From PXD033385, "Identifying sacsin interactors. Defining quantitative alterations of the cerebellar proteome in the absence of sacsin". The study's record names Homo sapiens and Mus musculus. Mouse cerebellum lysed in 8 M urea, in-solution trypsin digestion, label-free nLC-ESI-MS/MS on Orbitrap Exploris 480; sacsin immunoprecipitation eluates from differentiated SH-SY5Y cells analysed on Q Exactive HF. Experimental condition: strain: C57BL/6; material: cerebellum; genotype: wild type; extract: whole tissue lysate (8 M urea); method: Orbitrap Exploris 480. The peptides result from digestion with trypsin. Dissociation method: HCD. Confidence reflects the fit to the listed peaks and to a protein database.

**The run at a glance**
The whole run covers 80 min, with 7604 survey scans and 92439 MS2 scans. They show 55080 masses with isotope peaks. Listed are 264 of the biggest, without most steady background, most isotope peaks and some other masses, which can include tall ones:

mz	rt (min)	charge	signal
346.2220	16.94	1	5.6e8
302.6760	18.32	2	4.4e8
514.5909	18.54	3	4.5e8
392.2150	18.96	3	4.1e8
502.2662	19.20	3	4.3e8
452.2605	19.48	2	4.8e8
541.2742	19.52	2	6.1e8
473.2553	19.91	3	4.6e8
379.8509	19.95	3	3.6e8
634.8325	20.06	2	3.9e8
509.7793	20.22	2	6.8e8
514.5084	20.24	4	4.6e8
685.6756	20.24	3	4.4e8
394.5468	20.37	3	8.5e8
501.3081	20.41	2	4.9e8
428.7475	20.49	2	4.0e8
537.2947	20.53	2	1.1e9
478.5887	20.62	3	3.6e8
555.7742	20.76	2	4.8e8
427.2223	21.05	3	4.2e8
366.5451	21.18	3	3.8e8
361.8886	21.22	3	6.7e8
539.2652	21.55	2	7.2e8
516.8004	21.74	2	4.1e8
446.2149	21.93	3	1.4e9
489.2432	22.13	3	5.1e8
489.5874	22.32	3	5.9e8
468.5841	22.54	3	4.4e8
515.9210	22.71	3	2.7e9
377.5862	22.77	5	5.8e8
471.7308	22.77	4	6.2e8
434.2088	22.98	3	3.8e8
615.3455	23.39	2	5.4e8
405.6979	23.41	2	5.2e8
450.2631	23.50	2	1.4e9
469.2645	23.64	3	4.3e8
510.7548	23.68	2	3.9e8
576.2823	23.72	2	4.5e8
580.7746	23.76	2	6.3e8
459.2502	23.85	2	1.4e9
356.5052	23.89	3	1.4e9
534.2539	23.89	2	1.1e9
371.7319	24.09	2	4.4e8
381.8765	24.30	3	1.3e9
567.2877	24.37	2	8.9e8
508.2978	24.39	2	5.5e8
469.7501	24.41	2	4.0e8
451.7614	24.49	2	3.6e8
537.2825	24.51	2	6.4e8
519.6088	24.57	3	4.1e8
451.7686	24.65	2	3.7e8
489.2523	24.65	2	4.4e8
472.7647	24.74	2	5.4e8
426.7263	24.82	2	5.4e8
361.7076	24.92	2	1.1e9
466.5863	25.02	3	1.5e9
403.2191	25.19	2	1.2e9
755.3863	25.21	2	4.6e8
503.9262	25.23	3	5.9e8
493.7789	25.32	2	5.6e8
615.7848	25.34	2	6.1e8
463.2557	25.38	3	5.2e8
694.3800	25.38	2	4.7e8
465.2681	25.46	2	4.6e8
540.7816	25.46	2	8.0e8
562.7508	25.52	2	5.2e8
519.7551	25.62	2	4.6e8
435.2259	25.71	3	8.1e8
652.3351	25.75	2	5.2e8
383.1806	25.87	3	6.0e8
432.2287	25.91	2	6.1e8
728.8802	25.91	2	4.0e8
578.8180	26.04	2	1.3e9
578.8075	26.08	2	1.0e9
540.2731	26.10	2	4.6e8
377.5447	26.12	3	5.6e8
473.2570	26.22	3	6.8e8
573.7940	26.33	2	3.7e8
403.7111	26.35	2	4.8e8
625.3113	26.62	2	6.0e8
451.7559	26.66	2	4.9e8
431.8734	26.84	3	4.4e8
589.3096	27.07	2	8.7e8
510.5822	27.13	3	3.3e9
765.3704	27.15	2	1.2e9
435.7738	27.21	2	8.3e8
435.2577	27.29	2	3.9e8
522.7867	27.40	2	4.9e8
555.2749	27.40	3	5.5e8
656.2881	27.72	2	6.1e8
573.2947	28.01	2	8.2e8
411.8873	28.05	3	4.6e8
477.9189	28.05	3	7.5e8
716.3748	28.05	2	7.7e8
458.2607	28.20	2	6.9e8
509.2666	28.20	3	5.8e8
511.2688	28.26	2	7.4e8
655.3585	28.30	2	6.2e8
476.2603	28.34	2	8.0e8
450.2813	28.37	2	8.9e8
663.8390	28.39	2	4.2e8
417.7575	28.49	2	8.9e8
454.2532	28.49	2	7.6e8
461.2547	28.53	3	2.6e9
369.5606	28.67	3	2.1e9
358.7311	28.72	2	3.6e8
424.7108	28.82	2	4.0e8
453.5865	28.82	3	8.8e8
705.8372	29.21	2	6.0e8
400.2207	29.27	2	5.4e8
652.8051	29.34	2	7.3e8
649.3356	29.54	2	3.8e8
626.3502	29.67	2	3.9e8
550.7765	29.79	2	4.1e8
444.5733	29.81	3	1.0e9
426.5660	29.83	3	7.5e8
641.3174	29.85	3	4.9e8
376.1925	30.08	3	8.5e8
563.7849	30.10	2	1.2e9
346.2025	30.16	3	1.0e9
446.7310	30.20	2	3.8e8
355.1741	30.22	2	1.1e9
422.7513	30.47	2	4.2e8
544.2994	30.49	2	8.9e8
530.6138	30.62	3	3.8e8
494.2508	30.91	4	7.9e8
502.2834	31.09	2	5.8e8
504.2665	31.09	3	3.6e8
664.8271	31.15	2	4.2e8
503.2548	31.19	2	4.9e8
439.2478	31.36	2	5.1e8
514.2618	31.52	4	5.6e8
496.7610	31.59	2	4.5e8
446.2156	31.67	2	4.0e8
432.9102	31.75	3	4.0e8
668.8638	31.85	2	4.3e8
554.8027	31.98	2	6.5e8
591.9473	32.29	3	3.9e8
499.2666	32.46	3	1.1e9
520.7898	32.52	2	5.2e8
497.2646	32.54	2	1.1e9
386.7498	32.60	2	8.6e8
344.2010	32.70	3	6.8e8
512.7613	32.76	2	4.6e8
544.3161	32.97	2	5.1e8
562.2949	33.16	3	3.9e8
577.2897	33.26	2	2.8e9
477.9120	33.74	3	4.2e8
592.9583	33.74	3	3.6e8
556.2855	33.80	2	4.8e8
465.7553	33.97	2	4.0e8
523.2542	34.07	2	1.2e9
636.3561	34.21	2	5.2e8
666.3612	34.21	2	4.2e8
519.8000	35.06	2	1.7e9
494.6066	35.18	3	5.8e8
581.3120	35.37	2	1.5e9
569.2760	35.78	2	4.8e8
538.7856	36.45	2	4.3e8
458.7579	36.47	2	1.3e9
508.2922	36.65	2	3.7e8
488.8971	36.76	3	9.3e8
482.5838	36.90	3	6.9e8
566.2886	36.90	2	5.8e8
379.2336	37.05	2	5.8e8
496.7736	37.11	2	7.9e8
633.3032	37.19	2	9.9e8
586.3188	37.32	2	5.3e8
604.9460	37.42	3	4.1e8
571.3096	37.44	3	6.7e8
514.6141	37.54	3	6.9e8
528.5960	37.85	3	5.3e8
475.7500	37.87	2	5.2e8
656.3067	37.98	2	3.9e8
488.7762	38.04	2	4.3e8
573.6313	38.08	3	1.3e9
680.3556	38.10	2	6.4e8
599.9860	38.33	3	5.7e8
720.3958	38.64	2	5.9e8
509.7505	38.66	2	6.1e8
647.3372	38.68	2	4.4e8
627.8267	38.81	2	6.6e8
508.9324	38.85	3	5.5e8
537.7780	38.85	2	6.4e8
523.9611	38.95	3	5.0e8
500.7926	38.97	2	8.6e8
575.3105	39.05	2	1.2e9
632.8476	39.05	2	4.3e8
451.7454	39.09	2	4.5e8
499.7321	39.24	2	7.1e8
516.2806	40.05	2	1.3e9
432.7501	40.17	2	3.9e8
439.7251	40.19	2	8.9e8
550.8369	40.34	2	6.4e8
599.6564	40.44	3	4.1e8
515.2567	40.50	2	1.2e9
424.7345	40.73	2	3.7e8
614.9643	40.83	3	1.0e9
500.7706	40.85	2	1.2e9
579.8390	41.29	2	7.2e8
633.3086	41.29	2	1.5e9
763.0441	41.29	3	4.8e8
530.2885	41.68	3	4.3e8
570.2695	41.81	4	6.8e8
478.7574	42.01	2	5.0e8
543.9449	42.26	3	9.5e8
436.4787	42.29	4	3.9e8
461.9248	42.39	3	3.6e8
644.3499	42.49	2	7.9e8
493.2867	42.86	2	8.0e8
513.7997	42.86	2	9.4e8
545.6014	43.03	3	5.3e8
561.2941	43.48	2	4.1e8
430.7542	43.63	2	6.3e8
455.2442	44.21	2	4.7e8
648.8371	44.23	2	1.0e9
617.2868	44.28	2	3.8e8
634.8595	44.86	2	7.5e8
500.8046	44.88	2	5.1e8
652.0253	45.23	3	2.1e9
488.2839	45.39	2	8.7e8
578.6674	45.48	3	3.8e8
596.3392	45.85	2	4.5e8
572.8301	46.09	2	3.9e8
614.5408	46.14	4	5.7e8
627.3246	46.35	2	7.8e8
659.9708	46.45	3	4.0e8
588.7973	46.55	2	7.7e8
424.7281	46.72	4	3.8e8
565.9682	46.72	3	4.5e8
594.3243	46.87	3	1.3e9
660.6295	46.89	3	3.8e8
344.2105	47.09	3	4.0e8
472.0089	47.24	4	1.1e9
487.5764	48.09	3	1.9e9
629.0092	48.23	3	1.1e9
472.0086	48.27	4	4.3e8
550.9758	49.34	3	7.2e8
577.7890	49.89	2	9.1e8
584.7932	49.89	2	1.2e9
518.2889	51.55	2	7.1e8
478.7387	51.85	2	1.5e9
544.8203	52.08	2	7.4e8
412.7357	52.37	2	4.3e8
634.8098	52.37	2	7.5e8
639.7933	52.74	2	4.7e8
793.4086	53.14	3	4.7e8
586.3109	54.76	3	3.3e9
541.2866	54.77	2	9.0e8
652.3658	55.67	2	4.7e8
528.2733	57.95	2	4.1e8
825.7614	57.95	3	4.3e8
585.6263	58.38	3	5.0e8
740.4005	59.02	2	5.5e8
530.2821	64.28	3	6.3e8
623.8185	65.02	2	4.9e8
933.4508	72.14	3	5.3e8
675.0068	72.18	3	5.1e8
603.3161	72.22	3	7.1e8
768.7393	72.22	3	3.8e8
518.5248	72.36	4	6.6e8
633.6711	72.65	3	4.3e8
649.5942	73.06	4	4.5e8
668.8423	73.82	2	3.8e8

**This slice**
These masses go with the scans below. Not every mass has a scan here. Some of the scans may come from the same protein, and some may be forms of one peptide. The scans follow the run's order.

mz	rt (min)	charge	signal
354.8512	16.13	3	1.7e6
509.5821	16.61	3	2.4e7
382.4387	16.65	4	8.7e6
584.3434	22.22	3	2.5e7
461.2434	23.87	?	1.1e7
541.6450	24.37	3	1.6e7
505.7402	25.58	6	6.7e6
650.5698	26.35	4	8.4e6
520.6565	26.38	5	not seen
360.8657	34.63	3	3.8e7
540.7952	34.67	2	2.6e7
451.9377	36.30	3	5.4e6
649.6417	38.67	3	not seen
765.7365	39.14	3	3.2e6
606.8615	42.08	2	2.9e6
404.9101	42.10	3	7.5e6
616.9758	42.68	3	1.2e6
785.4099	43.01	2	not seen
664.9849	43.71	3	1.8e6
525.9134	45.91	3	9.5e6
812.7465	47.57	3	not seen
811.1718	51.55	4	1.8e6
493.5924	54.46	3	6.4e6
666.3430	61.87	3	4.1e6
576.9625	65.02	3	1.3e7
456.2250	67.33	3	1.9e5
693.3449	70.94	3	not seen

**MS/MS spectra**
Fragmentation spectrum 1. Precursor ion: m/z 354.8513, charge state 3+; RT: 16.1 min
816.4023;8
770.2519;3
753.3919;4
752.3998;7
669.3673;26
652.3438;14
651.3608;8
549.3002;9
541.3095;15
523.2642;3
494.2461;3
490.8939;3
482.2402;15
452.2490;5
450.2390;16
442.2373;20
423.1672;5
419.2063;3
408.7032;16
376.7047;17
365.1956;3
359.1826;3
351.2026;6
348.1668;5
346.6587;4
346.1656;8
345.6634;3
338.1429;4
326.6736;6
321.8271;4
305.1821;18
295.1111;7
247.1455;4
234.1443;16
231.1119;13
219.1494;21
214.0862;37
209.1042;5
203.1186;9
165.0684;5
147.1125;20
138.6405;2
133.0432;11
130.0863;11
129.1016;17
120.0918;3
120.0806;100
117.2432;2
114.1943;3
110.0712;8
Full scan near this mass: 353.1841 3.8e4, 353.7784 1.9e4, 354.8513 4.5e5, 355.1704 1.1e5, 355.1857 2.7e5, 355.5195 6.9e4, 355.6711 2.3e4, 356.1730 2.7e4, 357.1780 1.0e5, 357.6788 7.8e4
Peak labels: 110.0712 (immonium H), 120.0806 (immonium F), 129.1016 (y1-H2O+), 130.0863 (y1-NH3+), 147.1125 (y1+), 209.1042 (int(HA)), 219.1494 (a2+), 234.1443 (y2+), 247.1455 (b2+), 295.1111 (int(FM(+15.99))), 305.1821 (y3+), 321.8271 (y8+++), 326.6736 (y6-NH3++), 365.1956 (int(QVH)), 376.7047 (y7-CH4SO++), 408.7032 (y7++), 423.1672 (int(FM(+15.99)Q)), 442.2373 (y4+), 450.2390 (y8-CH4SO++), 482.2402 (y8++), 541.3095 (y5+), 651.3608 (y6-H2O+), 652.3438 (y6-NH3+), 669.3673 (y6+), 752.3998 (y7-CH4SO+), 816.4023 (y7+)
Peptide: VFM(+15.99)QVHASK
Chance of being right: 0.99
Source protein: Mitochondrial adenyl nucleotide antiporter SLC25A23 (Slc25a23, Q6GQS1)

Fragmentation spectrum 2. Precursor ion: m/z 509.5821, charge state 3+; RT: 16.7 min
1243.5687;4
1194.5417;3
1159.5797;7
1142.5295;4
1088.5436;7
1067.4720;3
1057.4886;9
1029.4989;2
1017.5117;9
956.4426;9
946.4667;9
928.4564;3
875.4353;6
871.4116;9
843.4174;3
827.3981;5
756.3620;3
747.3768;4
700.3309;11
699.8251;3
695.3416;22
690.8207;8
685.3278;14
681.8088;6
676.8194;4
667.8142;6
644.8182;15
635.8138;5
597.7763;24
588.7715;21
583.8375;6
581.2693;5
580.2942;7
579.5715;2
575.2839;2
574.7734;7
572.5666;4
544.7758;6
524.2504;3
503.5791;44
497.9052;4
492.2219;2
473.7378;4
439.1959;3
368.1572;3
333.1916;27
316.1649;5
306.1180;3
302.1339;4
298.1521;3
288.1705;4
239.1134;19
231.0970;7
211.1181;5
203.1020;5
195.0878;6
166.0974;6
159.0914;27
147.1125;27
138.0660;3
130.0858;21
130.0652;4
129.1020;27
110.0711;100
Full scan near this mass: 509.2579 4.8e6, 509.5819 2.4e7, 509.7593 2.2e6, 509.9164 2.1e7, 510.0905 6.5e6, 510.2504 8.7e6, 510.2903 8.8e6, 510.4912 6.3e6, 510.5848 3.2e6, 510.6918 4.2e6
Peak labels: 110.0711 (immonium H), 129.1020 (y1-H2O+), 130.0858 (y1-NH3+), 147.1125 (y1+), 159.0914 (immonium W), 203.1020 (int(TE-CO)), 211.1181 (a2+), 231.0970 (int(TE)), 239.1134 (b2+), 302.1339 (int(TEA)), 316.1649 (y2-NH3+), 333.1916 (y2+), 368.1572 (b3+), 439.1959 (b4+), 473.7378 (y7++), 492.2219 (b5-H2O+), 503.5791 (precursor-H2O+++), 524.2504 (b10-H2O++), 544.7758 (y9++), 580.2942 (y10++), 581.2693 (b6+), 588.7715 (b11-H2O++), 597.7763 (b11++), 635.8138 (y11-H2O++), 644.8182 (y11++), 681.8088 (b12-H2O++), 690.8207 (b12++), 695.3416 (y12++), 747.3768 (y5+), 875.4353 (y6+), 928.4564 (y7-H2O+), 946.4667 (y7+), 1017.5117 (y8+), 1088.5436 (y9+), 1159.5797 (y10+), 1194.5417 (b11+)
Peptide: HTEAAAAQREEWK
Chance of being right: 0.99
Source protein: Heterogeneous nuclear ribonucleoprotein D0 (Hnrnpd, Q60668)

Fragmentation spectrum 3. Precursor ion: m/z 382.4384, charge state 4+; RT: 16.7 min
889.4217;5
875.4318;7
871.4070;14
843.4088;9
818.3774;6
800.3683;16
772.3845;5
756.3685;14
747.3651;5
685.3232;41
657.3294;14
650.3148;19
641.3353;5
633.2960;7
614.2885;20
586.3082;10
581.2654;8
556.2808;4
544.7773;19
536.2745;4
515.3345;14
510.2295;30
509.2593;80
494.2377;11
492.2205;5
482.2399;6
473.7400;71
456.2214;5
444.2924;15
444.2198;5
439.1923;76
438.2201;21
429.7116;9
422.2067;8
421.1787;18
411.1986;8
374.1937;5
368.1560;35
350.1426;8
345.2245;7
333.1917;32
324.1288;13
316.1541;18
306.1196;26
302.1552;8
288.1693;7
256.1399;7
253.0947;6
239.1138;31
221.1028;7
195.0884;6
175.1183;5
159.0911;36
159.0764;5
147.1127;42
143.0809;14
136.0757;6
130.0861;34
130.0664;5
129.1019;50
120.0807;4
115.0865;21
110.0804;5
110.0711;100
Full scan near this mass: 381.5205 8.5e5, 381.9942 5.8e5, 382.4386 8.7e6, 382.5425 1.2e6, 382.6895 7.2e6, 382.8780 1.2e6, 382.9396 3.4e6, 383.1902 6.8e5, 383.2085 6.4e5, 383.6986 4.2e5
Same neutral mass as scan 2, at another charge and at about the same time. Recurring here: that scan's b3+, b4+, b6+, y1+, y2+, y6+, y7++ and y9++.
Peak labels: 110.0711 (immonium H), 115.0865 (int(AA-CO)), 129.1019 (y1-H2O+), 130.0861 (y1-NH3+), 143.0809 (int(AA)), 147.1127 (y1+), 159.0911 (immonium W), 221.1028 (b2-H2O+), 239.1138 (b2+), 333.1917 (y2+), 350.1426 (b3-H2O+), 368.1560 (b3+), 374.1937 (y5++), 411.1986 (a4+), 421.1787 (b4-H2O+), 429.7116 (y6-NH3++), 438.2201 (y6++), 439.1923 (b4+), 444.2198 (y3-H2O+), 473.7400 (y7++), 492.2205 (b5-H2O+), 509.2593 (y8++), 510.2295 (b5+), 544.7773 (y9++), 581.2654 (b6+), 875.4318 (y6+)
Peptide: HTEAAAAQREEWK
Chance of being right: 0.99
Source protein: Heterogeneous nuclear ribonucleoprotein D0 (Hnrnpd, Q60668)

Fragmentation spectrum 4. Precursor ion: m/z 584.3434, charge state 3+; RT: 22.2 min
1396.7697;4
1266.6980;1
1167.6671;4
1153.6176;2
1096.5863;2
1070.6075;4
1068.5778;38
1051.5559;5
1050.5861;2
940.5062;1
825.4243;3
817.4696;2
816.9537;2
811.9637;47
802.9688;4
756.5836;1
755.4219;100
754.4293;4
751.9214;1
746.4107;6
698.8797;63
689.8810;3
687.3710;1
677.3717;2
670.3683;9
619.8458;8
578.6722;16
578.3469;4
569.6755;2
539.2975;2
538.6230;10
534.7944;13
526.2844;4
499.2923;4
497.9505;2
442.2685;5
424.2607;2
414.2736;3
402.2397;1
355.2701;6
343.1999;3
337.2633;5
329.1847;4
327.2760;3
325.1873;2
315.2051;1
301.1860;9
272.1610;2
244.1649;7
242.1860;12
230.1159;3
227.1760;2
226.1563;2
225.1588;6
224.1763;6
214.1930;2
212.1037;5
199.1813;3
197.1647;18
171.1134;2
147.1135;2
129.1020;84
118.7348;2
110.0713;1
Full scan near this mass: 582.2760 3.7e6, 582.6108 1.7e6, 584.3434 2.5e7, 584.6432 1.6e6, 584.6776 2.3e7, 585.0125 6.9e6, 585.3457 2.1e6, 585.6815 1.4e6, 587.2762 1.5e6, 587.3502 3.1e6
Peak labels: 129.1020 (y1-H2O+), 147.1135 (y1+), 171.1134 (int(IG)), 199.1813 (int(LI-CO)), 214.1930 (a2+), 224.1763 (b2-H2O+), 225.1588 (b2-NH3+), 226.1563 (y2-H2O+), 227.1760 (int(LI)), 242.1860 (b2+), 244.1649 (y2+), 272.1610 (int(IGT)), 301.1860 (y3+), 325.1873 (int(VPQ)), 327.2760 (a3+), 337.2633 (b3-H2O+), 343.1999 (int(IGTA)), 355.2701 (b3+), 402.2397 (y4+), 499.2923 (y5+), 526.2844 (y10-NH3++), 534.7944 (y10++), 578.3469 (precursor-H2O+++), 578.6722 (precursor-NH3+++), 619.8458 (y12++), 670.3683 (y13++), 687.3710 (y7+), 689.8810 (y14-H2O++), 698.8797 (y14++), 746.4107 (y15-H2O++), 754.4293 (b15++), 755.4219 (y15++), 802.9688 (b16++), 811.9637 (y16++), 1050.5861 (y10-H2O+), 1051.5559 (y10-NH3+), 1068.5778 (y10+), 1396.7697 (y14+)
Peptide: KLIGTAVPQRTSPTGPK
Chance of being right: 0.99
Source protein: Microtubule-associated protein RP/EB family member 3 (Mapre3, Q6PER3)

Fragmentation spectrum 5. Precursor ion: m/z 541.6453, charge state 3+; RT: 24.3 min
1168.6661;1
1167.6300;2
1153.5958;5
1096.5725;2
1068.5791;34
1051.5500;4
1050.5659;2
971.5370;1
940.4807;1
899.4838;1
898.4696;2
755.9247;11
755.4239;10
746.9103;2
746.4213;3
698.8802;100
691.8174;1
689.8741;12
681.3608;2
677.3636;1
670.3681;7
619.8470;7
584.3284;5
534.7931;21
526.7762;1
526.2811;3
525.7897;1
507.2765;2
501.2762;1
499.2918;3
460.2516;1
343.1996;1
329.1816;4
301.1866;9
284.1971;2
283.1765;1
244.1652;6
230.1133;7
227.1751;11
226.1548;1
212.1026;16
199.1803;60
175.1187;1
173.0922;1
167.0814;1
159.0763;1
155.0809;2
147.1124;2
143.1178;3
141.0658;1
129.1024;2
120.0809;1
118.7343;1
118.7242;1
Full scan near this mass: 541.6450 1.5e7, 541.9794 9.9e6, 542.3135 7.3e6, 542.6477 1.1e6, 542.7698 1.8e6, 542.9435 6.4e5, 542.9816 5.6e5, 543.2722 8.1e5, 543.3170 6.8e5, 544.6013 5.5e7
Against scan 4, this peptide measures about 128.09 Da lighter. Recurring here: scan 4's y3+, y5+, y10+, y10++, y12++, y13++, y14++ and y15++. Shifted by that mass: scan 4's b3+ to 227.1751 (b2+ here).
Peak labels: 129.1024 (y1-H2O+), 141.0658 (int(GT-H2O)), 147.1124 (y1+), 155.0809 (int(GP)), 159.0763 (int(GT)), 173.0922 (int(TA)), 199.1803 (a2+), 212.1026 (int(GTA-H2O)), 226.1548 (y2-H2O+), 227.1751 (b2+), 230.1133 (int(GTA)), 244.1652 (y2+), 283.1765 (y3-H2O+), 284.1971 (b3+), 301.1866 (y3+), 329.1816 (int(GTAV)), 343.1996 (int(IGTA)), 499.2918 (y5+), 525.7897 (y10-H2O++), 526.2811 (y10-NH3++), 534.7931 (y10++), 584.3284 (y11++), 619.8470 (y12++), 670.3681 (y13++), 689.8741 (y14-H2O++), 698.8802 (y14++), 746.4213 (y15-H2O++), 746.9103 (y15-NH3++), 755.4239 (y15++), 755.9247 (y15++ iso1), 971.5370 (y9+), 1050.5659 (y10-H2O+), 1051.5500 (y10-NH3+), 1068.5791 (y10+)
Peptide: LIGTAVPQRTSPTGPK
Chance of being right: 0.99
Source protein: Microtubule-associated protein RP/EB family member 3 (Mapre3, Q6PER3)

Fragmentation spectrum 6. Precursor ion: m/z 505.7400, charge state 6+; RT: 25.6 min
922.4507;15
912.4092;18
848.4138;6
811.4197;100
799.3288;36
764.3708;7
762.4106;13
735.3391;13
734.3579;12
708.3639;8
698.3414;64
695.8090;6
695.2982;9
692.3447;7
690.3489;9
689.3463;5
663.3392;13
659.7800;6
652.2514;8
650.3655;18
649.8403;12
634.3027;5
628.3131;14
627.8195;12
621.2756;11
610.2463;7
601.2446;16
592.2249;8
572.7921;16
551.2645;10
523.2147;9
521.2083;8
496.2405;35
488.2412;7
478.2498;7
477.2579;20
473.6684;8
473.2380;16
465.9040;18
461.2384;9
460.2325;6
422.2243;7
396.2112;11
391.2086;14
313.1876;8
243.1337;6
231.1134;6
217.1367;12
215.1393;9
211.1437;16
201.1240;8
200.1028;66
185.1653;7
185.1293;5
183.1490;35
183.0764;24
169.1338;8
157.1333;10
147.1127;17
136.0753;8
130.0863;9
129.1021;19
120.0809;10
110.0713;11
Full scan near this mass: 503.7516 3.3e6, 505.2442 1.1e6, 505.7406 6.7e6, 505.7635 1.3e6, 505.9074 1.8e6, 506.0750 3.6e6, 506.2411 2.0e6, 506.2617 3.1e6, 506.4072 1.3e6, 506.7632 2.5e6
Peak labels: 110.0713 (immonium H), 129.1021 (y1-H2O+), 130.0863 (y1-NH3+), 147.1127 (y1+), 465.9040 (y13+++), 488.2412 (y4-NH3+), 521.2083 (int(PNGDH)), 523.2147 (b9++), 601.2446 (b11-H2O++), 610.2463 (b11++), 659.7800 (b12++), 663.3392 (y6+), 689.3463 (y13-H2O++), 695.2982 (b13++), 762.4106 (y7+)
Peptide: TM(+15.99)HGHDHNVSSVAIMPNGDHIVSASRDK isolated at M+1
Chance of being right: 0.50
Runners-up: TMH(+15.99)GHDHNVSSVAIMPNGDHIVSASRDK isolated at M+1 (prob. 0.10); TMHGH(+15.99)DHNVSSVAIMPNGDHIVSASRDK isolated at M+1 (prob. 0.10); TMHGHDH(+15.99)NVSSVAIMPNGDHIVSASRDK isolated at M+1 (prob. 0.10)
Source protein: Platelet-activating factor acetylhydrolase IB subunit beta (Pafah1b1, P63005)

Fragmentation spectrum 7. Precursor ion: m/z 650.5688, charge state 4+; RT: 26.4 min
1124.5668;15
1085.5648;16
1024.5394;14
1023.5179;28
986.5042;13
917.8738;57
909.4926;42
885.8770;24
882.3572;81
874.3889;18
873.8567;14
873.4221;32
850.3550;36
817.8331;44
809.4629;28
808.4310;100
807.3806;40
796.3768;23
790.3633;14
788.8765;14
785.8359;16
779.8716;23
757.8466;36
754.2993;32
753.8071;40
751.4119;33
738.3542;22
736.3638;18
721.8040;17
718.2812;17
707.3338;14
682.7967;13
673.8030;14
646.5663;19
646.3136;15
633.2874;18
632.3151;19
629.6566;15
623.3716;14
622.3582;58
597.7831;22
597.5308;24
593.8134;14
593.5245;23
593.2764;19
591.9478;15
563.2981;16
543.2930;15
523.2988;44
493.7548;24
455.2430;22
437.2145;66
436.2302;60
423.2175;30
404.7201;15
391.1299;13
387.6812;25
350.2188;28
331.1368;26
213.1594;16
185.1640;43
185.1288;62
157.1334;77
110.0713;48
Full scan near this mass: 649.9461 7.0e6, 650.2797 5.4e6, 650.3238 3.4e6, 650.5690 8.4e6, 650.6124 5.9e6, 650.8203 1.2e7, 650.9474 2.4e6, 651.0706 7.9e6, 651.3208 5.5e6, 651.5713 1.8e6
Peak labels: 110.0713 (immonium H), 185.1640 (a2+), 213.1594 (b2+), 350.2188 (b3+), 391.1299 (int(TC(+57.02)E)), 404.7201 (y7++), 437.2145 (b8++), 455.2430 (y8++), 493.7548 (b9++), 523.2988 (y4+), 543.2930 (b10++), 593.8134 (b11++), 597.5308 (y21++++), 597.7831 (y21++++ iso1), 622.3582 (y5+), 646.3136 (precursor-NH3++++), 646.5663 (precursor-NH3++++ iso1), 707.3338 (y12++), 736.3638 (b7+), 738.3542 (b13++), 751.4119 (y6+), 757.8466 (y13++), 779.8716 (b14-H2O++), 788.8765 (b14++), 796.3768 (y21+++), 807.3806 (y14++), 808.4310 (y7+), 873.4221 (b8+), 909.4926 (y8+), 986.5042 (b9+), 1023.5179 (y9+), 1085.5648 (b10+), 1124.5668 (y10+)
Peptide: VLHEAEGHIVTC(+57.02)ETNTGEVYRGK
Chance of being right: 0.99
Source protein: Small nuclear ribonucleoprotein Sm D3 (Snrpd3, P62320)

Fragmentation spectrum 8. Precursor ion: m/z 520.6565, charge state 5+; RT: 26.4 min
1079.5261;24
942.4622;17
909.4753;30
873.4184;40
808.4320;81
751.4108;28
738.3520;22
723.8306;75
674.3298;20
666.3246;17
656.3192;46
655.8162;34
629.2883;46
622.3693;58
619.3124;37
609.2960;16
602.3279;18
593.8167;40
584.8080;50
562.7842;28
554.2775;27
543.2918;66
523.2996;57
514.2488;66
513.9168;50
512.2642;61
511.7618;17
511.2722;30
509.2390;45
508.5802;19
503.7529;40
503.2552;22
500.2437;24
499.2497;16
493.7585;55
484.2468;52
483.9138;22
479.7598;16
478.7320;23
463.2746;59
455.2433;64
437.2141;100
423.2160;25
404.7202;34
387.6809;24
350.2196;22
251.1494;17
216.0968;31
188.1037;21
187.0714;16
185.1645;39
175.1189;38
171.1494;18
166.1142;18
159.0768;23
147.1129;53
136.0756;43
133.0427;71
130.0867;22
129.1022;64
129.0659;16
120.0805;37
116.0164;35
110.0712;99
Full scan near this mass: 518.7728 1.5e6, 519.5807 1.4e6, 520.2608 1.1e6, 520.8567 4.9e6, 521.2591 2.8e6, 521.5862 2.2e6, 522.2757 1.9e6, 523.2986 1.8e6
Same neutral mass as scan 7, at another charge and at about the same time. The peaks in common include that scan's b13++, y4+, y5+, y6+, y7+, y7++, y8+ and y8++.
Peak labels: 110.0712 (immonium H), 129.1022 (y1-H2O+), 130.0867 (y1-NH3+), 133.0427 (immonium C(cam)), 136.0756 (immonium Y), 147.1129 (y1+), 159.0768 (int(TG)), 185.1645 (a2+), 187.0714 (int(EG)), 188.1037 (int(TN-CO)), 216.0968 (int(TN)), 251.1494 (int(LH)), 350.2196 (b3+), 404.7202 (y7++), 437.2141 (b8++), 455.2433 (y8++), 493.7585 (b9++), 503.2552 (y9-H2O++), 503.7529 (y9-NH3++), 512.2642 (y9++), 523.2996 (y4+), 543.2918 (b10++), 554.2775 (y10-NH3++), 562.7842 (y10++), 584.8080 (b11-H2O++), 593.8167 (b11++), 622.3693 (y5+), 738.3520 (b13++), 751.4108 (y6+), 808.4320 (y7+), 873.4184 (b8+), 909.4753 (y8+)
Peptide: VLHEAEGHIVTC(+57.02)ETNTGEVYRGK
Chance of being right: 0.99
Source protein: Small nuclear ribonucleoprotein Sm D3 (Snrpd3, P62320)

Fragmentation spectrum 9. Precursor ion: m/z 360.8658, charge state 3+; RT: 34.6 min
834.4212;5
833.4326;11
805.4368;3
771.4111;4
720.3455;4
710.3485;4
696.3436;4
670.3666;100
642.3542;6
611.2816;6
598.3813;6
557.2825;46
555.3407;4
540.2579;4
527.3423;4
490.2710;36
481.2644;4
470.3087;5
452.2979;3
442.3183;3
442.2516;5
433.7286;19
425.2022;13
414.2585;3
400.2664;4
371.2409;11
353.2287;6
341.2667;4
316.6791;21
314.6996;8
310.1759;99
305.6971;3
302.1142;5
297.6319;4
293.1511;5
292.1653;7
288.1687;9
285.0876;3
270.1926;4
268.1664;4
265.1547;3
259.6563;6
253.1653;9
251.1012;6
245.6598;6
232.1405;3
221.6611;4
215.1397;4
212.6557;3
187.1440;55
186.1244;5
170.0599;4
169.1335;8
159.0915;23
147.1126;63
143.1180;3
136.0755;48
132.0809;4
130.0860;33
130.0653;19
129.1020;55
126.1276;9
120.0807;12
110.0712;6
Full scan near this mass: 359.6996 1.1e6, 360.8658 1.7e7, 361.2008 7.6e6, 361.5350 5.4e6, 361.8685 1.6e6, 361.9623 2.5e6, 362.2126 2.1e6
Peak labels: 129.1020 (y1-H2O+), 130.0860 (y1-NH3+), 136.0755 (immonium Y), 147.1126 (y1+), 159.0915 (immonium W), 186.1244 (b3++), 187.1440 (a2+), 215.1397 (b2+), 270.1926 (int(LR)), 292.1653 (y2-H2O+), 293.1511 (y2-NH3+), 297.6319 (y4-NH3++), 302.1142 (int(WD)), 310.1759 (y2+), 353.2287 (b3-H2O+), 371.2409 (b3+), 425.2022 (y3+), 433.7286 (y6++), 452.2979 (b4-H2O+), 470.3087 (b4+), 481.2644 (y7-H2O++), 490.2710 (y7++), 555.3407 (int(LRVW)), 557.2825 (int(RVWD)), 611.2816 (y4+), 710.3485 (y5+), 771.4111 (b6+)
Peptide: TLRVWDYK
Chance of being right: 0.99
Source protein: Platelet-activating factor acetylhydrolase IB subunit beta (Pafah1b1, P63005)

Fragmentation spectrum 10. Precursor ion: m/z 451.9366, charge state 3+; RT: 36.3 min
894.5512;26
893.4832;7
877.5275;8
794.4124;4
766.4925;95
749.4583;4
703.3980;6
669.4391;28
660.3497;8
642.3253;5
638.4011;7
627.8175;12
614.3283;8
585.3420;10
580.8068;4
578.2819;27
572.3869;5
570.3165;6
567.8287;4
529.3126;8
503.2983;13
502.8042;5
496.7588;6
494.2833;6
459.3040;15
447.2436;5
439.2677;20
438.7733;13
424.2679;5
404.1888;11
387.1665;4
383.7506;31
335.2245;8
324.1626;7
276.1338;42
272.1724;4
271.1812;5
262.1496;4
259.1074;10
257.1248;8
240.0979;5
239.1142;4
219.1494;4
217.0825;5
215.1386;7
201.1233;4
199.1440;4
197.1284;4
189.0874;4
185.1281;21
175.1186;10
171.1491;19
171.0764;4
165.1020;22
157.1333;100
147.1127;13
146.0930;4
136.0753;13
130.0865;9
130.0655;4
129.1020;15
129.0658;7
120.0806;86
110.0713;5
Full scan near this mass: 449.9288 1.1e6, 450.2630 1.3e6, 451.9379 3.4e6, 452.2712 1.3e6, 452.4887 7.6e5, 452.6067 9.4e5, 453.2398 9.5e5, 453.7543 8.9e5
Peak labels: 120.0806 (immonium F), 129.1020 (y1-H2O+), 130.0865 (y1-NH3+), 147.1127 (y1+), 157.1333 (a2+), 185.1281 (b2+), 257.1248 (int(QQ)), 276.1338 (int(FQ)), 335.2245 (y6++), 383.7506 (y7++), 439.2677 (y8-NH3++), 459.3040 (y4+), 503.2983 (y9-NH3++), 572.3869 (y5+), 585.3420 (y10++), 669.4391 (y6+), 766.4925 (y7+), 877.5275 (y8-NH3+), 894.5512 (y8+)
Peptide: AIFQQPPLGVRK
Chance of being right: 0.99
Source protein: ATP-dependent RNA helicase DHX30 (Dhx30, Q99PU8)

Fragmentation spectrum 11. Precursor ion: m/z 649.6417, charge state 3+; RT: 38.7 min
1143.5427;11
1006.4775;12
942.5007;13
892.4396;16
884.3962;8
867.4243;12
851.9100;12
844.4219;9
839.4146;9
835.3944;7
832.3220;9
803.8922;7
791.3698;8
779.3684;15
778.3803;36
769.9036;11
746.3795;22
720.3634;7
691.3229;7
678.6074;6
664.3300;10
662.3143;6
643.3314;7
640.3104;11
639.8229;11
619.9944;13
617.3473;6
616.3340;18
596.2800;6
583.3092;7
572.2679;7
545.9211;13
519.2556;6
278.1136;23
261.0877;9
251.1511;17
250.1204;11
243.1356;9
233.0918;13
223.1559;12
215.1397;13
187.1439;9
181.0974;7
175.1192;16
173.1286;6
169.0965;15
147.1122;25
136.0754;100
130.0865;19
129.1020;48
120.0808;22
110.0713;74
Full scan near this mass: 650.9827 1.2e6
Peak labels: 110.0713 (immonium H), 129.1020 (y1-H2O+), 130.0865 (y1-NH3+), 136.0754 (immonium Y), 147.1122 (y1+), 169.0965 (int(PA)), 223.1559 (int(LH-CO)), 250.1204 (a2+), 251.1511 (int(LH)), 261.0877 (b2-NH3+), 278.1136 (b2+), 519.2556 (y4-NH3+), 572.2679 (y9++), 664.3300 (y5+), 746.3795 (y13-CH4SO++), 778.3803 (y13++), 779.3684 (y6+), 835.3944 (y14++), 892.4396 (y7+), 1006.4775 (y8+), 1143.5427 (y9+)
Peptide: YNNPAMLHNIDQEM(+15.99)LK
Chance of being right: 0.99
Source protein: COP9 signalosome complex subunit 3 (Cops3, O88543)

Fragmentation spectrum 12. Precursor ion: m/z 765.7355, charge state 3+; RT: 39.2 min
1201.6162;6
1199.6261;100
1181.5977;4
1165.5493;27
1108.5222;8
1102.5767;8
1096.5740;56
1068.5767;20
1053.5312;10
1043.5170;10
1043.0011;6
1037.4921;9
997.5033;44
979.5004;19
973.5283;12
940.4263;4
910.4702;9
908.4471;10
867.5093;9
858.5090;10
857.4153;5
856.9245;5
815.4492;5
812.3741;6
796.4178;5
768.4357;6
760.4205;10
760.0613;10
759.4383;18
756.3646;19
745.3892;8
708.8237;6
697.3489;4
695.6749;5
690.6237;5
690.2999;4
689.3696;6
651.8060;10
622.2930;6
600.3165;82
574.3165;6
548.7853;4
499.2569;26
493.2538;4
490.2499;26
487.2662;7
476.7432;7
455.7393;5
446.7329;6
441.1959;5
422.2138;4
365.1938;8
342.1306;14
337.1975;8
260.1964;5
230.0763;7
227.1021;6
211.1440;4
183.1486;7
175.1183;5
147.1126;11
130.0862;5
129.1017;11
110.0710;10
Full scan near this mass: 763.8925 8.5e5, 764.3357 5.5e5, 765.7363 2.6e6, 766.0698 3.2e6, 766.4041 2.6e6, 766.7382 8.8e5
Peak labels: 129.1017 (y1-H2O+), 130.0862 (y1-NH3+), 147.1126 (y1+), 183.1486 (int(PL-CO)), 211.1440 (int(PL)), 227.1021 (int(PE)), 230.0763 (b2+), 260.1964 (y2+), 342.1306 (int(PED)), 441.1959 (int(VPED)), 446.7329 (b8-H2O++), 455.7393 (b8++), 487.2662 (y9++), 490.2499 (b9-H2O++), 499.2569 (b4+), 548.7853 (b10++), 574.3165 (y5+), 600.3165 (y11++), 759.4383 (y7+), 760.0613 (precursor-NH3+++), 768.4357 (a7+), 796.4178 (b7+), 858.5090 (y8+), 910.4702 (b8+), 973.5283 (y9+), 979.5004 (b9-H2O+), 997.5033 (b9+), 1068.5767 (a10+), 1096.5740 (b10+), 1102.5767 (y10+), 1181.5977 (y11-H2O+), 1199.6261 (y11+)
Peptide: NDIRPLSNSVPEDVGKADQLK
Chance of being right: 0.99
Source protein: Small glutamine-rich tetratricopeptide repeat-containing protein beta (Sgtb, Q8VD33)

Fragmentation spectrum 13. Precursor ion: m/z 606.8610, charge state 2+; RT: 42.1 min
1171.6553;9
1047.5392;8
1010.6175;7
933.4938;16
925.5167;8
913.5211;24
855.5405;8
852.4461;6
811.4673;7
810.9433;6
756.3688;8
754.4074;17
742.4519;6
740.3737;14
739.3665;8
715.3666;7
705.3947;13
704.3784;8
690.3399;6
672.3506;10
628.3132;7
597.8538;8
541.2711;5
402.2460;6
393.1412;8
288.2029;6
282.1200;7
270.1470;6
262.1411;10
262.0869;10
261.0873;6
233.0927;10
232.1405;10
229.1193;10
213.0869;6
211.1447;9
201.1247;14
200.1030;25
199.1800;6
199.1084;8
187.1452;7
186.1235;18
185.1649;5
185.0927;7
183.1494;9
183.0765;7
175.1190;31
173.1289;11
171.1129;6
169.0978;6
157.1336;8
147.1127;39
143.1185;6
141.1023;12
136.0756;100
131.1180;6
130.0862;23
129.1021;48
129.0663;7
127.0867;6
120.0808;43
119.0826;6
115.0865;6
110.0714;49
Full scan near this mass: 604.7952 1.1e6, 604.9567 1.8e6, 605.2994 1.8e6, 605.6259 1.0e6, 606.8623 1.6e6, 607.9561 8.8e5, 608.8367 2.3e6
Peak labels: 175.1190 (y1+), 288.2029 (y2+), 402.2460 (y4+), 597.8538 (precursor-H2O++), 742.4519 (y7+), 855.5405 (y8+), 925.5167 (b9+)
Peptide: SNRLNILGGLR
Chance of being right: 0.90
Source protein: Mitochondrial adenyl nucleotide antiporter SLC25A23 (Slc25a23, Q6GQS1)

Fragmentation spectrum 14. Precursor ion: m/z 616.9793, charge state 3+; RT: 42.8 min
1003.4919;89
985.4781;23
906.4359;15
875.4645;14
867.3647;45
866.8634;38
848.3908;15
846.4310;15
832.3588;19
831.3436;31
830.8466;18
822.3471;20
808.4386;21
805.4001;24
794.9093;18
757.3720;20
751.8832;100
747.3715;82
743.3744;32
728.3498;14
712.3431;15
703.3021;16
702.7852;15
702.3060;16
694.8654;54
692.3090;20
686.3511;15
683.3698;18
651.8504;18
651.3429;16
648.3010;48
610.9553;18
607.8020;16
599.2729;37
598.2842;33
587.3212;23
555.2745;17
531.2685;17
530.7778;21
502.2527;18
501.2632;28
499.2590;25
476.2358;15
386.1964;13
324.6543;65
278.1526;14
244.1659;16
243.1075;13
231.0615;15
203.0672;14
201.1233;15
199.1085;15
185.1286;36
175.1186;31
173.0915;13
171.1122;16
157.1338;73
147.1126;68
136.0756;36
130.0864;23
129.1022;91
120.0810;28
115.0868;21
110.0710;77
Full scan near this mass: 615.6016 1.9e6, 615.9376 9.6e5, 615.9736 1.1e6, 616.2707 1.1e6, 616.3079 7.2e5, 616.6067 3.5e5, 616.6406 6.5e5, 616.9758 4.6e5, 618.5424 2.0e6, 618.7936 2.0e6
Peak labels: 129.1022 (y1-H2O+), 130.0864 (y1-NH3+), 147.1126 (y1+), 201.1233 (y2-NH3+), 324.6543 (b6++), 476.2358 (y4+), 501.2632 (b5+), 502.2527 (y9++), 555.2745 (y15+++), 648.3010 (b6+), 683.3698 (b7-CH4SO+), 692.3090 (y6+), 747.3715 (b7+), 751.8832 (b14++), 805.4001 (y7+), 846.4310 (b8+), 906.4359 (y8+), 985.4781 (y9-H2O+), 1003.4919 (y9+)
Peptide: KGESVM(+15.99)VVPTLSEEEAK
Chance of being right: 0.99
Source protein: Peroxiredoxin-6 (Prdx6, O08709)

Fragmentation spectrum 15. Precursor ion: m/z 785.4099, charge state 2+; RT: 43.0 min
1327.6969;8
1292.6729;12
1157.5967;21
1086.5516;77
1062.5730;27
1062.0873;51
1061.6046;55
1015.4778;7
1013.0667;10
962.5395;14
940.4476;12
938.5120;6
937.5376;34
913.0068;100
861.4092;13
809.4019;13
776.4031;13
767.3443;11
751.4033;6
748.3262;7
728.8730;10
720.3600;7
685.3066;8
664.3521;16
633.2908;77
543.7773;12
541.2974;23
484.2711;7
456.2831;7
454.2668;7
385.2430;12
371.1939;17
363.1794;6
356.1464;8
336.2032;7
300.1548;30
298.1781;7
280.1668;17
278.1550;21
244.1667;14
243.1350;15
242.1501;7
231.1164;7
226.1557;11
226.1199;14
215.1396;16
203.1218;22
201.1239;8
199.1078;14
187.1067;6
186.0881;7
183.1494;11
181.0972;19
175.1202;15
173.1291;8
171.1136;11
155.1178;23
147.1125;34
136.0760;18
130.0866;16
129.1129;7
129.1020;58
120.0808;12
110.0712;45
Peak labels: 129.1020 (y1-H2O+), 130.0866 (y1-NH3+), 147.1125 (y1+), 215.1396 (a2+), 242.1501 (int(GLA)), 243.1350 (b2+), 278.1550 (y2+), 300.1548 (b3+), 356.1464 (int(PEE)), 371.1939 (int(EGLA)), 454.2668 (int(PKLD)), 456.2831 (a5+), 484.2711 (b5+), 543.7773 (y9++), 633.2908 (y5+), 664.3521 (y12++), 720.3600 (y13-NH3++), 728.8730 (y13++), 748.3262 (y6+), 776.4031 (precursor-H2O++), 861.4092 (y7+), 937.5376 (b9+), 1086.5516 (y9+), 1157.5967 (y10+), 1292.6729 (b12+), 1327.6969 (y12+)
Peptide: IEGLAPKLDPEEMK
Chance of being right: 0.99
Source protein: Mitochondrial import receptor subunit TOM5 homolog (Tomm5, B1AXP6)

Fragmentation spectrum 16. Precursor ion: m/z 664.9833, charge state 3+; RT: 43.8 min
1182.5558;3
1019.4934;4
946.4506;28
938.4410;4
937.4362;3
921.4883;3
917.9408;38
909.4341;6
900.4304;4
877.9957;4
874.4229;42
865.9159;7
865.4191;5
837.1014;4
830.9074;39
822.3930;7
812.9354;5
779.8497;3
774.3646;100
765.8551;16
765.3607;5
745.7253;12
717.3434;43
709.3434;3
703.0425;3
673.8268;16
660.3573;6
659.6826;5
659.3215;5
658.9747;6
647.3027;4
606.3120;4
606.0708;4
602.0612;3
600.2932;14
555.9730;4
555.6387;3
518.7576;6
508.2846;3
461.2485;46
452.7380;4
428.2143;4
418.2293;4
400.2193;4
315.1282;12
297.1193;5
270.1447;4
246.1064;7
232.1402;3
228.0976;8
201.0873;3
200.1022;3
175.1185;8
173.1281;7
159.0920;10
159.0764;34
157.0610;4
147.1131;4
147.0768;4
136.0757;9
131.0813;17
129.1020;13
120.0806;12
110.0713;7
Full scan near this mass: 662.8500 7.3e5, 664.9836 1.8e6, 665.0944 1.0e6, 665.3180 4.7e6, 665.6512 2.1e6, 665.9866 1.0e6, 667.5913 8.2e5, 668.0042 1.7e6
Peak labels: 120.0806 (immonium F), 131.0813 (a2+), 136.0757 (immonium Y), 159.0764 (b2+), 175.1185 (y1+), 228.0976 (b3-H2O+), 232.1402 (y2+), 246.1064 (b3+), 315.1282 (b4-H2O+), 428.2143 (b5-H2O+), 452.7380 (y7-NH3++), 461.2485 (y7++), 508.2846 (y4+), 518.7576 (y8++), 600.2932 (y9++), 647.3027 (b7+), 658.9747 (precursor-H2O+++), 673.8268 (y10++), 717.3434 (y11++), 765.3607 (y12-H2O++), 765.8551 (y12-NH3++), 774.3646 (y12++), 822.3930 (y13-NH3++), 830.9074 (y13++), 865.4191 (y14-H2O++), 865.9159 (y14-NH3++), 874.4229 (y14++), 909.4341 (y15-NH3++), 917.9408 (y15++), 921.4883 (y7+), 937.4362 (y16-H2O++), 946.4506 (y16++), 1019.4934 (y8-NH3+), 1182.5558 (y9-NH3+)
Peptide: TGSSLNSFYDQREYIGR
Chance of being right: 0.99
Source protein: E3 SUMO-protein ligase RanBP2 (Ranbp2, Q9ERU9)

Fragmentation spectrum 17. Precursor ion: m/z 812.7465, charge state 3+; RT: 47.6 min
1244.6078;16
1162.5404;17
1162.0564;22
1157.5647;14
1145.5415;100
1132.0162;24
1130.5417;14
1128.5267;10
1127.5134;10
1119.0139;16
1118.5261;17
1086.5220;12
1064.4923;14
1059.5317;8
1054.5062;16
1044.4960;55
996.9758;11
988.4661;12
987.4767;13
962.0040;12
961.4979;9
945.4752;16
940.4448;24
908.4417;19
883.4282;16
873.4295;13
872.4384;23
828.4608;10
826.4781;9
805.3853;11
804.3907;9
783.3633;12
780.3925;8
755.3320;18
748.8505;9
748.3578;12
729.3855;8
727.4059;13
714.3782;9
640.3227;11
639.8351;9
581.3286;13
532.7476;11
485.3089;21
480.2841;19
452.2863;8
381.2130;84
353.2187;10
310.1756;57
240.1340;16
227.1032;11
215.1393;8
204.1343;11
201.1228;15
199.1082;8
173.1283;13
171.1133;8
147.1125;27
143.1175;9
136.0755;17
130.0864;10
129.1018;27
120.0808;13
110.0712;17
Peak labels: 120.0808 (immonium F), 129.1018 (y1-H2O+), 130.0864 (y1-NH3+), 136.0755 (immonium Y), 147.1125 (y1+), 204.1343 (y2+), 215.1393 (a2+), 639.8351 (b11++), 805.3853 (y14++), 826.4781 (b7+), 961.4979 (b17++), 962.0040 (b17++ iso1), 1157.5647 (y10+)
Peptide: LEAVREKPPEEPTTWTGYFGK isolated at M+1
Chance of being right: 0.75
Runners-up: another sequence or form (prob. 0.25)
Source protein: WD repeat domain phosphoinositide-interacting protein 2 (Wipi2, Q80W47), if the peptide is right

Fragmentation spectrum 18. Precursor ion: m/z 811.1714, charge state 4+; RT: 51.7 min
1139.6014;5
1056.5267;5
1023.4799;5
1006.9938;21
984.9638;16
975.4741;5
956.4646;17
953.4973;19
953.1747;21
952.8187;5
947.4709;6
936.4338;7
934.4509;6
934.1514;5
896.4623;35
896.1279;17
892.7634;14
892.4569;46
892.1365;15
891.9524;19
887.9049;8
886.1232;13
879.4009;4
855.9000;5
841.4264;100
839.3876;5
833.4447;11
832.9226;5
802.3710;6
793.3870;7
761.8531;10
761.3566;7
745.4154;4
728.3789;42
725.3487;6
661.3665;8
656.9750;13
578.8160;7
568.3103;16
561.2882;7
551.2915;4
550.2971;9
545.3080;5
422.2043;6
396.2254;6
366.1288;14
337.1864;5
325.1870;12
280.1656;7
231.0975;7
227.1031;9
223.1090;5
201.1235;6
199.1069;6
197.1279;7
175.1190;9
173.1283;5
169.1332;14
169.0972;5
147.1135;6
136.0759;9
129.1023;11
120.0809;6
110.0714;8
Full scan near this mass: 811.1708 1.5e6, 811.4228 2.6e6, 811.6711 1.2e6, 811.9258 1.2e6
Peak labels: 136.0759 (immonium Y), 169.0972 (int(AP)), 169.1332 (int(PV-CO)), 173.1283 (int(VT-CO)), 175.1190 (y1+), 197.1279 (int(PV)), 199.1069 (int(TP)), 201.1235 (int(VT)), 227.1031 (int(PE)), 231.0975 (int(TE)), 325.1870 (int(PVQ)), 337.1864 (int(APPA)), 396.2254 (int(APVQ)), 550.2971 (b6-H2O+), 551.2915 (b6-NH3+), 561.2882 (y16+++), 568.3103 (b6+), 578.8160 (y11++), 728.3789 (y14++), 832.9226 (y16-NH3++), 833.4447 (b9+), 841.4264 (y16++), 891.9524 (y17++), 892.1365 (y26+++), 947.4709 (y18-H2O++), 956.4646 (y18++), 1006.9938 (y19++), 1056.5267 (y20++), 1139.6014 (y11-NH3+)
Peptide: TAPVQAPPAPVTVTETPEPAMPSGVYRPPGAR
Chance of being right: 0.90
Source protein: Protein CDV3 (Cdv3, Q4VAA2)

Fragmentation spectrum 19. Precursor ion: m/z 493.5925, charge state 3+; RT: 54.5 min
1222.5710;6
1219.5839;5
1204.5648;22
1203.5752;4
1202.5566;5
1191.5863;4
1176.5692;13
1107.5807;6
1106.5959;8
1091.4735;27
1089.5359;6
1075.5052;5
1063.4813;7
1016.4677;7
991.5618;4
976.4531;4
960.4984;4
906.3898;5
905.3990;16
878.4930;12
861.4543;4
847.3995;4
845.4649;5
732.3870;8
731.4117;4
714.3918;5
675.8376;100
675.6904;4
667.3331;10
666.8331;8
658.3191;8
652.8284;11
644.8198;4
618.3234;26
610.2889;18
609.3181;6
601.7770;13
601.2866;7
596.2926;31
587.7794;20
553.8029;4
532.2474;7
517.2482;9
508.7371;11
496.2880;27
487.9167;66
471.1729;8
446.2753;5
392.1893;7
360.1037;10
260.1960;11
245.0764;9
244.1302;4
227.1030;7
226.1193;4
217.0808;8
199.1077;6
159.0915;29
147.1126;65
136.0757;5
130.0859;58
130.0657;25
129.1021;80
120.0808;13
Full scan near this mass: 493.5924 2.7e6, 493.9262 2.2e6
Peak labels: 120.0808 (immonium F), 129.1021 (y1-H2O+), 130.0859 (y1-NH3+), 147.1126 (y1+), 159.0915 (immonium W), 217.0808 (int(DE-CO)), 226.1193 (b2-H2O+), 227.1030 (b2-NH3+), 244.1302 (b2+), 245.0764 (int(DE)), 260.1960 (y2+), 360.1037 (int(DED)), 446.2753 (y3+), 471.1729 (b4-NH3+), 487.9167 (precursor-NH3+++), 496.2880 (y7++), 508.7371 (b8-NH3++), 517.2482 (b8++), 553.8029 (y8++), 601.2866 (b5+), 601.7770 (b9-NH3++), 609.3181 (y9-H2O++), 610.2889 (b9++), 618.3234 (y9++), 658.3191 (b10-NH3++), 666.8331 (b10++), 667.3331 (b10++ iso1), 675.8376 (y10++), 714.3918 (y5-NH3+), 731.4117 (y5+), 861.4543 (y6-NH3+), 878.4930 (y6+), 991.5618 (y7+), 1016.4677 (b8-NH3+), 1106.5959 (y8+), 1202.5566 (b9-NH3+), 1219.5839 (b9+)
Peptide: KDEDLFREWLK
Chance of being right: 0.99
Source protein: Barrier-to-autointegration factor (Banf1, O54962)

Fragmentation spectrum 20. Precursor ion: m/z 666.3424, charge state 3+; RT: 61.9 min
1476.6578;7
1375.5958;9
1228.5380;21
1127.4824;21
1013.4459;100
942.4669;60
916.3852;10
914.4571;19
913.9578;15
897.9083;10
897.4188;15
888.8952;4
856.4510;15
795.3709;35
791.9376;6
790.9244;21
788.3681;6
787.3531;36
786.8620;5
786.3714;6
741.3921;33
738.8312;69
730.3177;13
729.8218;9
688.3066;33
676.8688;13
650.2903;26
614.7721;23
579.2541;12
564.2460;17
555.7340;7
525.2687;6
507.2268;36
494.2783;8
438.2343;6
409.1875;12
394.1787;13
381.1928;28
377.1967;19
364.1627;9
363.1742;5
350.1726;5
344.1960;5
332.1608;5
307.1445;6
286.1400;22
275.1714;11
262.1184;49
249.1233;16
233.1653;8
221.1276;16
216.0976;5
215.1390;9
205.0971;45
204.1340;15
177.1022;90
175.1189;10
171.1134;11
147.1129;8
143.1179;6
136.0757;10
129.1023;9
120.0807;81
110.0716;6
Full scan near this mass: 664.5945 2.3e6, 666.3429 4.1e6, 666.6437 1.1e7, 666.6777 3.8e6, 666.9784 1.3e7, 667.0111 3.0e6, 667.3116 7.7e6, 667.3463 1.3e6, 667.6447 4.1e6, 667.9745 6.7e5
Peak labels: 120.0807 (immonium F), 129.1023 (y1-H2O+), 136.0757 (immonium Y), 143.1179 (a2+), 147.1129 (y1+), 171.1134 (b2+), 204.1340 (y2+), 275.1714 (y3+), 286.1400 (b3+), 438.2343 (y4+), 507.2268 (int(MVEF)), 525.2687 (y5+), 676.8688 (y13++), 741.3921 (y14++), 790.9244 (y15++), 856.4510 (y16++), 913.9578 (y17++), 914.4571 (y17++ iso1), 942.4669 (y18++)
Peptide: IGDMVEFRGPSGLLSYAGK
Chance of being right: 0.99
Source protein: NADH-cytochrome b5 reductase 1 (Cyb5r1, Q9DB73)
Probably co-isolated: GFGFITFTNPEHASDAMR, charge 3, m/z 666.64; its peaks: 175.1189 (y1+), 205.0971 (b2+), 262.1184 (b3+), 377.1967 (y3+), 409.1875 (b4+), 579.2541 (y5+), 650.2903 (y6+), 787.3531 (y7+), 1013.4459 (y9+), 1127.4824 (y10+), 1228.5380 (y11+), 1476.6578 (y13+)

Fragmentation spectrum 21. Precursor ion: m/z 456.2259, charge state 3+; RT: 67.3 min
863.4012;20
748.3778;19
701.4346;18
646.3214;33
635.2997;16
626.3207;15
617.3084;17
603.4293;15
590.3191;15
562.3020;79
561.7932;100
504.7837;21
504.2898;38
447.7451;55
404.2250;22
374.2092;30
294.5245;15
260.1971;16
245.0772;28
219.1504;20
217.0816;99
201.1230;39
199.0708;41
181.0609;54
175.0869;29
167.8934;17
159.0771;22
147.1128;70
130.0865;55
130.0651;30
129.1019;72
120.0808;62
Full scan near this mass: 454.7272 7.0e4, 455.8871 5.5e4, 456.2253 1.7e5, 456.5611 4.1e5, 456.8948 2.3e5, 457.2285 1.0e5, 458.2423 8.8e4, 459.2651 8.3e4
Peak labels: 120.0808 (immonium F), 129.1019 (y1-H2O+), 130.0865 (y1-NH3+), 147.1128 (y1+), 217.0816 (a2+), 245.0772 (b2+), 260.1971 (y2+), 374.2092 (y5++), 447.7451 (y6++), 504.2898 (y7++), 561.7932 (y8++), 617.3084 (y9-H2O++), 626.3207 (y9++)
Peptide: DEDLFREW(+15.99)LK
Chance of being right: 0.70
Runners-up: another sequence or form (prob. 0.30)
Source protein: Barrier-to-autointegration factor (Banf1, O54962), if the peptide is right

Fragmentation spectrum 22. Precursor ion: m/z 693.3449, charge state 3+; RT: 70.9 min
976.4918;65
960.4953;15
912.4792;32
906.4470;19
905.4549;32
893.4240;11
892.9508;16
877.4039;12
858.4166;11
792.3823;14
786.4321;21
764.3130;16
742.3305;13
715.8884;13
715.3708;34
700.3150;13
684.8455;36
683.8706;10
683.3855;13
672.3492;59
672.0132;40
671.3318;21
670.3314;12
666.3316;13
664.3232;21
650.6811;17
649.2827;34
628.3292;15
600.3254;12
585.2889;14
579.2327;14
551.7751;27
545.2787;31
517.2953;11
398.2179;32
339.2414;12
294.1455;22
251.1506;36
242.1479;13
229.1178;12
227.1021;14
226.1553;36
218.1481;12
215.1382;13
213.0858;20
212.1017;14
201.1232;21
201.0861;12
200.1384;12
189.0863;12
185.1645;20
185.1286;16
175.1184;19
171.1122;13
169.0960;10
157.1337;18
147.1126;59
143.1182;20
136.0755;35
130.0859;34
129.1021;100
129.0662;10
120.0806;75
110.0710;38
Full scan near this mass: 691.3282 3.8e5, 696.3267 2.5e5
Peak labels: 120.0806 (immonium F), 129.1021 (y1-H2O+), 130.0859 (y1-NH3+), 147.1126 (y1+), 212.1017 (y3++), 242.1479 (int(GLA)), 294.1455 (y2+), 339.2414 (int(PKL)), 551.7751 (y9++), 585.2889 (y5-CH4SO+), 649.2827 (y5+), 672.0132 (precursor-CH4SO+++), 672.3492 (y12++), 700.3150 (y6-CH4SO+), 715.3708 (b12++), 764.3130 (y6+), 792.3823 (b6+), 877.4039 (y7+), 892.9508 (b15++), 905.4549 (b7+), 976.4918 (b8+)
Peptide: (+42.01)-M(+15.99)FRIEGLAPKLDPEEM(+15.99)K
Chance of being right: 0.99
Source protein: Mitochondrial import receptor subunit TOM5 homolog (Tomm5, B1AXP6)

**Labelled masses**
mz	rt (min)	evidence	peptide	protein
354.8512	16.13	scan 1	VFM(+15.99)QVHASK	Slc25a23
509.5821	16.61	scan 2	HTEAAAAQREEWK	Hnrnpd
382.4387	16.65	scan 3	HTEAAAAQREEWK	Hnrnpd
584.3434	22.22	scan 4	KLIGTAVPQRTSPTGPK	Mapre3
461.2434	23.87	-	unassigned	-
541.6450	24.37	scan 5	LIGTAVPQRTSPTGPK	Mapre3
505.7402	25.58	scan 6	TM(+15.99)HGHDHNVSSVAIMPNGDHIVSASRDK isolated at M+1 (site uncertain)	Pafah1b1
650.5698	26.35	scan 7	VLHEAEGHIVTC(+57.02)ETNTGEVYRGK	Snrpd3
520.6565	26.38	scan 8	VLHEAEGHIVTC(+57.02)ETNTGEVYRGK	Snrpd3
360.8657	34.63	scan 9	TLRVWDYK	Pafah1b1
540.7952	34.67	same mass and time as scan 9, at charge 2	TLRVWDYK	Pafah1b1
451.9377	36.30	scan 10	AIFQQPPLGVRK	Dhx30
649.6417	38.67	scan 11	YNNPAMLHNIDQEM(+15.99)LK	Cops3
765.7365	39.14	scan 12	NDIRPLSNSVPEDVGKADQLK	Sgtb
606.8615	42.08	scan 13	SNRLNILGGLR	Slc25a23
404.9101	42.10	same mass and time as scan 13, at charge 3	SNRLNILGGLR	Slc25a23
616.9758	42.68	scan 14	KGESVM(+15.99)VVPTLSEEEAK	Prdx6
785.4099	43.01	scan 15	IEGLAPKLDPEEMK	Tomm5
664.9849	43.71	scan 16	TGSSLNSFYDQREYIGR	Ranbp2
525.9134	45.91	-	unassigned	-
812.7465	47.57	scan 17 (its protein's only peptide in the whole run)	LEAVREKPPEEPTTWTGYFGK isolated at M+1 (uncertain)	Wipi2, if the peptide is right (rests on one peptide)
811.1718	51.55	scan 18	TAPVQAPPAPVTVTETPEPAMPSGVYRPPGAR	Cdv3
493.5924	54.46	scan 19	KDEDLFREWLK	Banf1
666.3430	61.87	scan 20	IGDMVEFRGPSGLLSYAGK	Cyb5r1
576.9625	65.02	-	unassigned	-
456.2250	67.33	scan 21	DEDLFREW(+15.99)LK (uncertain)	Banf1, if the peptide is right
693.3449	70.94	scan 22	(+42.01)-M(+15.99)FRIEGLAPKLDPEEM(+15.99)K	Tomm5

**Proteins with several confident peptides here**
- Scans 1 and 13: 2 peptides of Mitochondrial adenyl nucleotide antiporter SLC25A23 (Slc25a23, Q6GQS1). These scans cover residues 210-229 of its 467 residues.
- Scans 4 and 5: 2 peptides of Microtubule-associated protein RP/EB family member 3 (Mapre3, Q6PER3). These scans cover residues 151-167 of its 281 residues.
- Scans 6 and 9: 2 peptides of Platelet-activating factor acetylhydrolase IB subunit beta (Pafah1b1, P63005). These scans cover residues 187-214 and 361-368 of its 410 residues.
- Scans 15 and 22: 2 peptides of Mitochondrial import receptor subunit TOM5 homolog (Tomm5, B1AXP6). These scans cover residues 1-17 of its 51 residues.